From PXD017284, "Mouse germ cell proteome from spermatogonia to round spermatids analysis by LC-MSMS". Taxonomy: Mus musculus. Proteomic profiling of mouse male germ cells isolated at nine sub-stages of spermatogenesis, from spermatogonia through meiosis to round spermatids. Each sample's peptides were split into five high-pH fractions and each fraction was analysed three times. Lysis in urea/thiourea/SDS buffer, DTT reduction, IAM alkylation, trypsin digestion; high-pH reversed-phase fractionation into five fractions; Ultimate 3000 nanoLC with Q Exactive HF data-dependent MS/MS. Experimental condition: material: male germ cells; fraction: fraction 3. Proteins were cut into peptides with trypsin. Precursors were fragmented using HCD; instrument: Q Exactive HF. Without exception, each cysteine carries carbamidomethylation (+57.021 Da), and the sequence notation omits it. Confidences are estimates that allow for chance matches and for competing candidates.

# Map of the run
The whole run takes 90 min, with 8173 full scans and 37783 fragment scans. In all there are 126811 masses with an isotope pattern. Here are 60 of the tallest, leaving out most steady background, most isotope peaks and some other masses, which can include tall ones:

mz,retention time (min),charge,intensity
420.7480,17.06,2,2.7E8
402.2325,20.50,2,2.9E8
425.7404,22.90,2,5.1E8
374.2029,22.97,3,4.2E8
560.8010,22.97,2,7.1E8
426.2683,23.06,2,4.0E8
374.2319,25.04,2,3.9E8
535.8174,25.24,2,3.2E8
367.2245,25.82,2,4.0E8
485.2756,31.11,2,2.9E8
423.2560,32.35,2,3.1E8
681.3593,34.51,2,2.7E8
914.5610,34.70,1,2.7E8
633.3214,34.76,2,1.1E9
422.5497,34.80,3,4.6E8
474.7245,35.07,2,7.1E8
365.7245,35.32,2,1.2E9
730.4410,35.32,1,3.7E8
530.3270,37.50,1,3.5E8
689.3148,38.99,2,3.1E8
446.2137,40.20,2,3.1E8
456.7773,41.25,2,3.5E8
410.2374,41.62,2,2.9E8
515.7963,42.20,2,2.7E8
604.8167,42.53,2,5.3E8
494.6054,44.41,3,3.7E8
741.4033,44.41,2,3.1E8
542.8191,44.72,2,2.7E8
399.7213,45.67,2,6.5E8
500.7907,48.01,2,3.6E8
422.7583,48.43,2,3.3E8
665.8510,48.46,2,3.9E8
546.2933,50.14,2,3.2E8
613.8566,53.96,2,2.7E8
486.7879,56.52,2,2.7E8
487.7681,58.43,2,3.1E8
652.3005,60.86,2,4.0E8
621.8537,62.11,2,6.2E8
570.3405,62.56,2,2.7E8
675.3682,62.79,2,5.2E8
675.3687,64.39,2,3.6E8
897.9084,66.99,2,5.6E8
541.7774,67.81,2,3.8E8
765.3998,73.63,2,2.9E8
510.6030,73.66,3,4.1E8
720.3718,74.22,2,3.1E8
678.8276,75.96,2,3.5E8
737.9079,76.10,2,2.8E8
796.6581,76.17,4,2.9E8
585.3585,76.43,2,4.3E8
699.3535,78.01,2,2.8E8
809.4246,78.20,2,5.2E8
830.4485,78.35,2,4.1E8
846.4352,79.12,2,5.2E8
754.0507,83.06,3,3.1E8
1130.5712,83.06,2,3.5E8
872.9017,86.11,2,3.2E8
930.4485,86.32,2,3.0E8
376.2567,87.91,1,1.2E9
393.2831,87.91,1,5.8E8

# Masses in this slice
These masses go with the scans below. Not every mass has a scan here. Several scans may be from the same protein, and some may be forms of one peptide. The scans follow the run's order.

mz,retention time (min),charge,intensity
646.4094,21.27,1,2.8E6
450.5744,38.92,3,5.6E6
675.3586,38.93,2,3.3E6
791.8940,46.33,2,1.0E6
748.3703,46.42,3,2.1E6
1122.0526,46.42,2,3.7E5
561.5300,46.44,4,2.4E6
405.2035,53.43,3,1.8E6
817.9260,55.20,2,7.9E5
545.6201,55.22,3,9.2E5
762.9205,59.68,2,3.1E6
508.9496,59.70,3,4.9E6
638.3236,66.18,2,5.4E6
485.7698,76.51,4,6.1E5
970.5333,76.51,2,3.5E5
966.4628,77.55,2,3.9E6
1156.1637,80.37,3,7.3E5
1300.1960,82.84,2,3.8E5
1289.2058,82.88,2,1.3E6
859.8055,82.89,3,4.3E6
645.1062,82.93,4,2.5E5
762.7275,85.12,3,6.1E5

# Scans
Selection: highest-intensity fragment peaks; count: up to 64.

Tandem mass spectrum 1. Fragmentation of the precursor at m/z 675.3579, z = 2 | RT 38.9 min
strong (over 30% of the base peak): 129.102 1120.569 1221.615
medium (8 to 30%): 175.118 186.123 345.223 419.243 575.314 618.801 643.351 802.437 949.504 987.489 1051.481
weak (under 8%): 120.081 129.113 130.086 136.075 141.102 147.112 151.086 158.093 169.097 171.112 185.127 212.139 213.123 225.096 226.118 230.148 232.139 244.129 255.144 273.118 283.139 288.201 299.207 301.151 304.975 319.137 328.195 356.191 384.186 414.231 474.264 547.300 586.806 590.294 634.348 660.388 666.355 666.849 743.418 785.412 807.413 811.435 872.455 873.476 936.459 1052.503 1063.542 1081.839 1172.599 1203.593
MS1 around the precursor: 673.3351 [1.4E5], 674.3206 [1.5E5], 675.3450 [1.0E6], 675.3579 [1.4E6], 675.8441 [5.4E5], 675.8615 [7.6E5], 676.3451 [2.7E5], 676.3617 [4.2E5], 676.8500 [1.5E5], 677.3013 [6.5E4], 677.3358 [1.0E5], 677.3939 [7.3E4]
Identified fragments:
- 175.118: y1
- 232.139: y2
- 345.223: y3
- 474.264: y4
- 575.314: y5
- 802.437: y7
- 949.504: y8
- 1063.542: y9
- 1120.569: y10
- 1221.615: y11
- 230.148: b2
- 158.093: y1-NH3
- 328.195: y3-NH3
- 785.412: y7-NH3
- 212.139: b2-H2O
- 213.123: b2-NH3
- 384.186: b4-NH3
- 987.489: b9-H2O
- 666.355: p-H2O^2
- 666.849: p-NH3^2
- 273.118: int TGN
- 319.137: int GNF
- 120.081: immonium F
- 129.113: immonium R
Sequence: KTGNFQVTELGR
Probability correct: 99%
Protein: U5 small nuclear ribonucleoprotein 200 kDa helicase (Snrnp200, Q6P4T2)
Probable second peptide in the scan: IGKDEM[Oxidation]LQMIR (2+), giving b2 171.112, y2 288.201, b3 299.207, b4 414.231, y3 419.243, y4 547.300, y6 807.413, y7 936.459, y8 1051.481

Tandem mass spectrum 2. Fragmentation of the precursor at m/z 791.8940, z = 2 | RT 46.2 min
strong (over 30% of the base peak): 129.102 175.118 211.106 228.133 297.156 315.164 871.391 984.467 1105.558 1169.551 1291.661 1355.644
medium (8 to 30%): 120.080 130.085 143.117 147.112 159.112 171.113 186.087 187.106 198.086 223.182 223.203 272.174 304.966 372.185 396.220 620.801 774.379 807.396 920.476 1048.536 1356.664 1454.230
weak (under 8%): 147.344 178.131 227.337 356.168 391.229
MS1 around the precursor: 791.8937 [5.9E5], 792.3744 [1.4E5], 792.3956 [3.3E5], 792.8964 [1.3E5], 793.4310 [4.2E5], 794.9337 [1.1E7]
Identified fragments:
- 175.118: y1
- 871.391: y7
- 984.467: y8
- 1169.551: y10
- 1355.644: y12
- 228.133: b2
- 315.164: b3
- 807.396: y7-CH4SO
- 920.476: y8-CH4SO
- 1048.536: y9-CH4SO
- 1105.558: y10-CH4SO
- 1291.661: y12-CH4SO
- 211.106: b2-NH3
- 297.156: b3-H2O
- 396.220: b4-H2O
- 143.117: int AV-CO
- 159.112: int SV-CO
- 171.113: int AV
- 186.087: int GQ
- 187.106: int SV
- 372.185: int QSVG
Sequence: VQSVGQIESYM[Oxidation]AVR
Probability correct: 90%
Protein: U3 small nucleolar RNA-associated protein NOL7 (Nol7, Q9D7Z3)

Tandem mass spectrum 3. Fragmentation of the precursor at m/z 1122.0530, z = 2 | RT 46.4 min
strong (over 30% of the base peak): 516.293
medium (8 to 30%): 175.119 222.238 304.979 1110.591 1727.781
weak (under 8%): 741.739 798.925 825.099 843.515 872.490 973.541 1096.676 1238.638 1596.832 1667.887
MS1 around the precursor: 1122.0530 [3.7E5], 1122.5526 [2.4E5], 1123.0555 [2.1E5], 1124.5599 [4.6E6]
Identified fragments:
- 175.119: y1
- 516.293: y4
- 872.490: y7
- 973.541: y8
- 1110.591: y9
- 1238.638: y10
- 1596.832: y14
- 798.925: y14^2
- 1667.887: y15
- 1727.781: b17
Sequence: SSDGTQAGTSIQHTLKDPIMR
Probability correct: 90%
Protein: MAGE family member B1 (Mageb1, Q60761)

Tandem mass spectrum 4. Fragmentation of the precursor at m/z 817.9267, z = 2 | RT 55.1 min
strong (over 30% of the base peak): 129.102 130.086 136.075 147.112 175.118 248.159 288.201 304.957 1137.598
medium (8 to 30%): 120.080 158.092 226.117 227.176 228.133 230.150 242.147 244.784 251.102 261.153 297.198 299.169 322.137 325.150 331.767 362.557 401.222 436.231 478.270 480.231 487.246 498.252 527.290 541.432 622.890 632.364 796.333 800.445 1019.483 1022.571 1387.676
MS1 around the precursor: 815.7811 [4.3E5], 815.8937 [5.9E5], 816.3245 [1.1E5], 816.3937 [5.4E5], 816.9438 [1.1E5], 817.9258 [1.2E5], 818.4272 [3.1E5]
Identified fragments:
- 147.112: y1
- 248.159: y2
- 498.252: y4
- 242.147: b2
- 527.290: b4
- 1022.571: b8
- 1137.598: b9
- 129.102: y1-H2O
- 130.086: y1-NH3
- 230.150: y2-H2O
- 251.102: int SY
- 136.075: immonium Y
Sequence: LQERPWLVDSYTK
Probability correct: 99%
Protein: 4'-phosphopantetheine phosphatase (Pank4, Q80YV4)

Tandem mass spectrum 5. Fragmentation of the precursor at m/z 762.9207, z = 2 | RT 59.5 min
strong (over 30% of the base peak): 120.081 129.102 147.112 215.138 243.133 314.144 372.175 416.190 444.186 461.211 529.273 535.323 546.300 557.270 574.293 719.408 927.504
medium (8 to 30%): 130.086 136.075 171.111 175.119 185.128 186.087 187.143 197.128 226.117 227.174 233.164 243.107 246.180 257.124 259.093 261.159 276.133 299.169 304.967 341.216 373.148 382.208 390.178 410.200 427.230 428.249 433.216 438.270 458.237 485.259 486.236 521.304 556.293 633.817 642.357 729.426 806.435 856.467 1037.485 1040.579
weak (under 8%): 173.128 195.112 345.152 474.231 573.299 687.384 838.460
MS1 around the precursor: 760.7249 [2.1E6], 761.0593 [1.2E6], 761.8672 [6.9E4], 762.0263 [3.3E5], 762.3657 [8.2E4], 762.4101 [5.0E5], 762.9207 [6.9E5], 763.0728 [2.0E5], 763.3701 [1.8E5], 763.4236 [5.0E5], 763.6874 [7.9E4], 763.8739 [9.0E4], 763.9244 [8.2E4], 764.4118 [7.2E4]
Identified fragments:
- 147.112: y1
- 246.180: y2
- 521.304: y4
- 719.408: y6
- 856.467: y7
- 927.504: y8
- 1040.579: y9
- 243.133: b2
- 372.175: b3
- 485.259: b4
- 806.435: b7
- 129.102: y1-H2O
- 130.086: y1-NH3
- 838.460: y7-H2O
- 215.138: a2
- 474.231: int PTFQ
- 573.299: int PTFQV
- 120.081: immonium F
Sequence: LEELLAHPTFQVK
Probability correct: 99%
Protein: Nucleolar complex protein 4 homolog (Noc4l, Q8BHY2)

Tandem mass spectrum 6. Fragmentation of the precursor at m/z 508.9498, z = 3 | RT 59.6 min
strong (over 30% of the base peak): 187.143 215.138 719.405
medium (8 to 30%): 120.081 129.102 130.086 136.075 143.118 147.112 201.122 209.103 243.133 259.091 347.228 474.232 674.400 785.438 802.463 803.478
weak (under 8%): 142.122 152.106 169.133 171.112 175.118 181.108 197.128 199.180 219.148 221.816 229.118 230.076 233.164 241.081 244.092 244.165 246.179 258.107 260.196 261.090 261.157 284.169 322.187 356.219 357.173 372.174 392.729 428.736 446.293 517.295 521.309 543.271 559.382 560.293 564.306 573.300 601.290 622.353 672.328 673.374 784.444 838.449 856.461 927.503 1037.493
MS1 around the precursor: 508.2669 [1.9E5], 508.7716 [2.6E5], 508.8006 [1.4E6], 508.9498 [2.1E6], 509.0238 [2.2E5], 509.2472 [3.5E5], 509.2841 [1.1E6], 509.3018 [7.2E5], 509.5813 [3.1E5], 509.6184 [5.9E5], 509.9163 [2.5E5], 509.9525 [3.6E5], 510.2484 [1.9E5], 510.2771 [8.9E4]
The same neutral mass as scan 5, at another charge and at about the same time. Shared peaks include that scan's b2, b3, y1, y2, y4, y6, y7 and y8.
Identified fragments:
- 147.112: y1
- 246.179: y2
- 521.309: y4
- 261.157: y4^2
- 622.353: y5
- 719.405: y6
- 856.461: y7
- 428.736: y7^2
- 927.503: y8
- 243.133: b2
- 372.174: b3
- 129.102: y1-H2O
- 130.086: y1-NH3
- 838.449: y7-H2O
- 215.138: a2
- 322.187: int LAH
- 356.219: int ELL
- 474.232: int PTFQ
- 573.300: int PTFQV
- 120.081: immonium F
Sequence: LEELLAHPTFQVK
Probability correct: 99%
Protein: Nucleolar complex protein 4 homolog (Noc4l, Q8BHY2)
Probable second peptide in the scan: TIQDLVSLK (2+), giving y2 260.196, y3 347.228, y4 446.293, y5 559.382, y7 802.463

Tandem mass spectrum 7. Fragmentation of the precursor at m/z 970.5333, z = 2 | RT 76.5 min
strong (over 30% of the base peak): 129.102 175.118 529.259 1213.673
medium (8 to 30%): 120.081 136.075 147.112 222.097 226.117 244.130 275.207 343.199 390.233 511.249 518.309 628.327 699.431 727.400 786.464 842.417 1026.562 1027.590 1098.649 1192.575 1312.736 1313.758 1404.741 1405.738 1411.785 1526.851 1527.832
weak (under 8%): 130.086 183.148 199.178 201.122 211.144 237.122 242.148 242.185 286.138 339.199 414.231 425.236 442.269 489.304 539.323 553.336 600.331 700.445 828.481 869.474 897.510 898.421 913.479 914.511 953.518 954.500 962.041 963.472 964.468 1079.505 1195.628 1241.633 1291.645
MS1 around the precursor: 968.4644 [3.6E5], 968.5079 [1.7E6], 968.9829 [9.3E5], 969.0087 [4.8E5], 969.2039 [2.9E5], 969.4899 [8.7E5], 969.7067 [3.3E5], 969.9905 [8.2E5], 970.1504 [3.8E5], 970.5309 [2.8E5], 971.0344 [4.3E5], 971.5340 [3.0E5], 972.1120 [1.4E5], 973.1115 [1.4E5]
Identified fragments:
- 147.112: y1
- 275.207: y2
- 390.233: y3
- 489.304: y4
- 699.431: y6
- 786.464: y7
- 1098.649: y10
- 1213.673: y11
- 1312.736: y12
- 1526.851: y14
- 286.138: b3
- 414.231: b4
- 529.259: b5
- 628.327: b6
- 727.400: b7
- 842.417: b8
- 913.479: b9
- 1026.562: b10
- 1241.633: b12
- 129.102: y1-H2O
- 130.086: y1-NH3
- 897.510: y8-NH3
- 511.249: b5-H2O
- 600.331: a6
- 962.041: p-NH3^2
- 183.148: int PL-CO
- 211.144: int PL
- 242.148: int LQ
- 242.185: int LK
- 244.130: int KD
- 343.199: int KDV
- 425.236: int PLVD
- 553.336: int PLVDK
Sequence: DGLKDVVDALQSPLVDKK
Probability correct: 99%
Protein: Acyl-coenzyme A thioesterase 1 (Acot1, O55137)

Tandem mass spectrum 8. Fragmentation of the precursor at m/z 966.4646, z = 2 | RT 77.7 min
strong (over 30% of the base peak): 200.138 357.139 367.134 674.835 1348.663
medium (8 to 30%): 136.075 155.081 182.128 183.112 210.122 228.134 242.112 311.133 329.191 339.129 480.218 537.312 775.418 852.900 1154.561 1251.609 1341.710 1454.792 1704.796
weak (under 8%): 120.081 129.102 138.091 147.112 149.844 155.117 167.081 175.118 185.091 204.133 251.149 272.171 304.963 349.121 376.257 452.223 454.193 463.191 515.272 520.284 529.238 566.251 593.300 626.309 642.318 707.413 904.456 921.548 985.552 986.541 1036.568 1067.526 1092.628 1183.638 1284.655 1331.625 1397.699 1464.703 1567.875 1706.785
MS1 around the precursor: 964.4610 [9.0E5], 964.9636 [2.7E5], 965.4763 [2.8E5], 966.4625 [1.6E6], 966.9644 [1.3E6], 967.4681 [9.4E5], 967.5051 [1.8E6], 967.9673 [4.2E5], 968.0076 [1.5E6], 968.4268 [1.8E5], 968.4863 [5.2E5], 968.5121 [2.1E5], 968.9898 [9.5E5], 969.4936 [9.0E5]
Identified fragments:
- 175.118: y1
- 272.171: y2
- 329.191: y3
- 515.272: y4
- 775.418: y6
- 904.456: y7
- 1067.526: y8
- 1154.561: y9
- 1251.609: y10
- 626.309: y10^2
- 1348.663: y11
- 674.835: y11^2
- 1704.796: y15
- 852.900: y15^2
- 228.134: b2
- 1331.625: y11-NH3
- 210.122: b2-H2O
- 566.251: b6-H2O
- 200.138: a2
- 155.081: int PG
- 167.081: int PS-H2O
- 185.091: int PS
- 242.112: int PGS
- 357.139: int PGSD
- 454.193: int PGSDP
- 120.081: immonium F
- 136.075: immonium Y
Sequence: QVPGSDPPSYEFLWGPR
Probability correct: 99%
Protein: MAGE family member B1 (Mageb1, Q60761)

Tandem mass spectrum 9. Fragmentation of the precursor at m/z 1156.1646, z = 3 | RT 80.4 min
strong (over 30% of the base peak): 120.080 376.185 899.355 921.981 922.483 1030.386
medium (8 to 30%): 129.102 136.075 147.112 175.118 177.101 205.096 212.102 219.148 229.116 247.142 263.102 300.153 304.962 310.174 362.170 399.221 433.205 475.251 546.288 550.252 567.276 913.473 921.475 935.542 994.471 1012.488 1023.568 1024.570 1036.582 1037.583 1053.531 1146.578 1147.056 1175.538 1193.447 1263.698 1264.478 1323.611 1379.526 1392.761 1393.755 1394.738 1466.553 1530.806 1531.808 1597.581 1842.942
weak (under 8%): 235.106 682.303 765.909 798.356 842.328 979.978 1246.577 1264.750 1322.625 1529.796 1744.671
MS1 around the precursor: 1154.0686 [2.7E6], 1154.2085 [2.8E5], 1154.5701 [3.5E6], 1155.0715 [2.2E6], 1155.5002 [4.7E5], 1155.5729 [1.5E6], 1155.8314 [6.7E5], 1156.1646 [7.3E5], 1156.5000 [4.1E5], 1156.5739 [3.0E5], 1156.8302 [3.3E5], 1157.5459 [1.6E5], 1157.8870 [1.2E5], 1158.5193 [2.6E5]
Identified fragments:
- 147.112: y1
- 310.174: y2
- 567.276: y4
- 682.303: y5
- 842.328: y6
- 899.355: y7
- 1030.386: y8
- 1193.447: y9
- 1264.478: y10
- 1379.526: y11
- 1466.553: y12
- 1597.581: y13
- 1744.671: y14
- 229.116: b2
- 376.185: b3
- 475.251: b4
- 546.288: b5
- 129.102: y1-H2O
- 550.252: y4-NH3
- 219.148: int FV-CO
- 235.106: int AY
- 247.142: int FV
- 263.102: int DF
- 362.170: int DFV
- 433.205: int DFVA
- 120.080: immonium F
- 136.075: immonium Y
Sequence: LDFVAPATGGHNYTLYFMSDAYMGCDQEYK with an M+2 precursor
Probability correct: 98%
Protein: U5 small nuclear ribonucleoprotein 200 kDa helicase (Snrnp200, Q6P4T2)

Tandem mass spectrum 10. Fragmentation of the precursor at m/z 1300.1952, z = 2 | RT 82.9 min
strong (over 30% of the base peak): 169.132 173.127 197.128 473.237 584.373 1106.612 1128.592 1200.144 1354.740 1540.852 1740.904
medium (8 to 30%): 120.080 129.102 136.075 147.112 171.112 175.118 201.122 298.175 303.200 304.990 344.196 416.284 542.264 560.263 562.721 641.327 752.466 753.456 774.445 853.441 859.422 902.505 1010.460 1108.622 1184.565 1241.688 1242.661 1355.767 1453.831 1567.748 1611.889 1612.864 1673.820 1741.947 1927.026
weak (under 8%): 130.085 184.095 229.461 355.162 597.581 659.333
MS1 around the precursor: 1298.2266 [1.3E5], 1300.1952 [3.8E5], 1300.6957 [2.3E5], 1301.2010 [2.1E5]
Identified fragments:
- 147.112: y1
- 303.200: y3
- 416.284: y4
- 584.373: y6
- 752.466: y8
- 1128.592: y11
- 1241.688: y12
- 1354.740: y13
- 1453.831: y14
- 1540.852: y15
- 1611.889: y16
- 1927.026: y19
- 1200.144: y23^2
- 201.122: b2
- 298.175: b3
- 129.102: y1-H2O
- 130.085: y1-NH3
- 173.127: a2
- 169.132: int VP-CO
- 171.112: int LG
- 197.128: int VP
- 344.196: int PVF
- 473.237: int PVFE
- 659.333: int PVFESV
- 120.080: immonium F
Sequence: TVPVFESVEASVLLPEQPAPALGVK with a sodium ion in place of a proton (+21.982 Da) (unlocalised)
Probability correct: 90%
Protein: Transducin beta-like protein 3 (Tbl3, Q8C4J7)

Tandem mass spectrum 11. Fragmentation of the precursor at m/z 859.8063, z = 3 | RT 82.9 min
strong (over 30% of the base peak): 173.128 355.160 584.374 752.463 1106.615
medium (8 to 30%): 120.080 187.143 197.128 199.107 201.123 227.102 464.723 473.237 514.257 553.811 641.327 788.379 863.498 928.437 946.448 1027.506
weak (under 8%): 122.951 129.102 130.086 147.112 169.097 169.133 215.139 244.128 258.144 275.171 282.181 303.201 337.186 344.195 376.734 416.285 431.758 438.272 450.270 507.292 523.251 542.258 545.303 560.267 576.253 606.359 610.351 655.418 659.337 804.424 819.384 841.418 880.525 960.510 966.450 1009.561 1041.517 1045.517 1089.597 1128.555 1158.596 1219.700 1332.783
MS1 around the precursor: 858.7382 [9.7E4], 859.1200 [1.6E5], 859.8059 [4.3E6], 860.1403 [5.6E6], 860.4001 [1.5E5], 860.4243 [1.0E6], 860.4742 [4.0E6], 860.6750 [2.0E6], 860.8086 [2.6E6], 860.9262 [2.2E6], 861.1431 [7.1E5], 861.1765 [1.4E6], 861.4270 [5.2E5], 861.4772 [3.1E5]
Relative to scan 10, this peptide measures about 21.98 Da lighter. Recurring here: scan 10's b2, y1, y3, y4, y6 and y8. Moved by the same mass: scan 10's y11 to 1106.615, y12 to 1219.700, y13 to 1332.783.
Identified fragments:
- 147.112: y1
- 303.201: y3
- 416.285: y4
- 584.374: y6
- 752.463: y8
- 376.734: y8^2
- 880.525: y9
- 1009.561: y10
- 1106.615: y11
- 553.811: y11^2
- 1219.700: y12
- 610.351: y12^2
- 1332.783: y13
- 201.123: b2
- 129.102: y1-H2O
- 130.086: y1-NH3
- 863.498: y9-NH3
- 1089.597: y11-NH3
- 545.303: y11-NH3^2
- 1041.517: b10-H2O
- 1128.555: b11-H2O
- 173.128: a2
- 169.097: int PA
- 169.133: int VP-CO
- 197.128: int VP
- 199.107: int PE-CO
- 227.102: int PE
- 258.144: int ASV
- 282.181: int PAL
- 337.186: int PAPA
- 344.195: int PVF
- 355.160: int PEQ
- 438.272: int PALGV
- 450.270: int PAPAL
- 473.237: int PVFE
- 507.292: int PAPALG
- 523.251: int PEQPA
- 560.267: int PVFES
- 659.337: int PVFESV
- 120.080: immonium F
Sequence: TVPVFESVEASVLLPEQPAPALGVK
Probability correct: 99%
Protein: Transducin beta-like protein 3 (Tbl3, Q8C4J7)

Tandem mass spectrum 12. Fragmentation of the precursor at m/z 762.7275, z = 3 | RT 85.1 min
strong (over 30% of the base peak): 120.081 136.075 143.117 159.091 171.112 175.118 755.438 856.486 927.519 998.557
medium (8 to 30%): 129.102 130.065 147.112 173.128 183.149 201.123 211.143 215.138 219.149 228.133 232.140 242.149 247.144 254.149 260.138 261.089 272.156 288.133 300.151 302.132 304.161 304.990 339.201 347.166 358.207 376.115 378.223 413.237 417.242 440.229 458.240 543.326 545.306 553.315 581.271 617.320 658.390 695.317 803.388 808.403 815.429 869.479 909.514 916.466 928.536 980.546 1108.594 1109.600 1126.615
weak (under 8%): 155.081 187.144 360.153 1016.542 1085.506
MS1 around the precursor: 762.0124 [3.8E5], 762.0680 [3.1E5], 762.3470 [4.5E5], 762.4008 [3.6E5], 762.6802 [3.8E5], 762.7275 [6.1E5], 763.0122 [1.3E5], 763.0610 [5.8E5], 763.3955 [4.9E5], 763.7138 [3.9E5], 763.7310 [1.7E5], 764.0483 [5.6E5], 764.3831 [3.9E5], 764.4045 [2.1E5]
Identified fragments:
- 175.118: y1
- 304.161: y2
- 417.242: y3
- 545.306: y4
- 658.390: y5
- 755.438: y6
- 378.223: y6^2
- 856.486: y7
- 927.519: y8
- 998.557: y9
- 1126.615: y10
- 171.112: b2
- 272.156: b3
- 458.240: b4
- 909.514: y8-H2O
- 980.546: y9-H2O
- 1109.600: y10-NH3
- 254.149: b3-H2O
- 440.229: b4-H2O
- 553.315: b5-H2O
- 143.117: a2
- 183.149: int PL-CO
- 187.144: int LT-CO
- 211.143: int PL
- 215.138: int LT
- 242.149: int LQ
- 260.138: int TW-CO
- 261.089: int ME
- 288.133: int TW
- 339.201: int PLQ
- 376.115: int MED
- 159.091: immonium W
Sequence: GLTWLMEDTLQAATPLQIER
Probability correct: 99%
Protein: 1-phosphatidylinositol 4,5-bisphosphate phosphodiesterase gamma-1 (Plcg1, Q62077)

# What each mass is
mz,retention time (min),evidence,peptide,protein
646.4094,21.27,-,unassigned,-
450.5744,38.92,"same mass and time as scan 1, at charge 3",KTGNFQVTELGR,Snrnp200
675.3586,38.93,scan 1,KTGNFQVTELGR,Snrnp200
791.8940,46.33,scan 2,VQSVGQIESYM[Oxidation]AVR,Nol7
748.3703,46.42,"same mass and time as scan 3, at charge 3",SSDGTQAGTSIQHTLKDPIMR,Mageb1
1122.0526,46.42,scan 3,SSDGTQAGTSIQHTLKDPIMR,Mageb1
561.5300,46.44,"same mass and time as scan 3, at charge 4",SSDGTQAGTSIQHTLKDPIMR,Mageb1
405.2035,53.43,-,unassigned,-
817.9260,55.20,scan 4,LQERPWLVDSYTK,Pank4
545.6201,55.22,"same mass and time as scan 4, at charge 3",LQERPWLVDSYTK,Pank4
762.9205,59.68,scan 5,LEELLAHPTFQVK,Noc4l
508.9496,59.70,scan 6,LEELLAHPTFQVK,Noc4l
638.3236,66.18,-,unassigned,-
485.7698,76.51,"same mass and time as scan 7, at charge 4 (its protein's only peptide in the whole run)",DGLKDVVDALQSPLVDKK,Acot1 (rests on one peptide)
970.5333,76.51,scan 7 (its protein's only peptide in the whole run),DGLKDVVDALQSPLVDKK,Acot1 (rests on one peptide)
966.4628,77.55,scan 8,QVPGSDPPSYEFLWGPR,Mageb1
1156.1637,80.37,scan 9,LDFVAPATGGHNYTLYFMSDAYMGCDQEYK with an M+2 precursor,Snrnp200
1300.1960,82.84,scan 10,TVPVFESVEASVLLPEQPAPALGVK + a sodium ion in place of a proton (+21.982 Da) (site open),Tbl3
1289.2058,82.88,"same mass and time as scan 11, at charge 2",TVPVFESVEASVLLPEQPAPALGVK,Tbl3
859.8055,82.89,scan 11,TVPVFESVEASVLLPEQPAPALGVK,Tbl3
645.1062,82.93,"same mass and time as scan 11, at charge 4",TVPVFESVEASVLLPEQPAPALGVK,Tbl3
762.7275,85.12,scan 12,GLTWLMEDTLQAATPLQIER,Plcg1

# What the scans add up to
- Scans 1 and 9: 2 peptides of U5 small nuclear ribonucleoprotein 200 kDa helicase (Snrnp200, Q6P4T2). These scans cover residues 975-986 and 2092-2121 of its 2136 residues.
- Scans 3 and 8: 2 peptides of MAGE family member B1 (Mageb1, Q60761). These scans cover residues 134-154 and 302-318 of its 380 residues.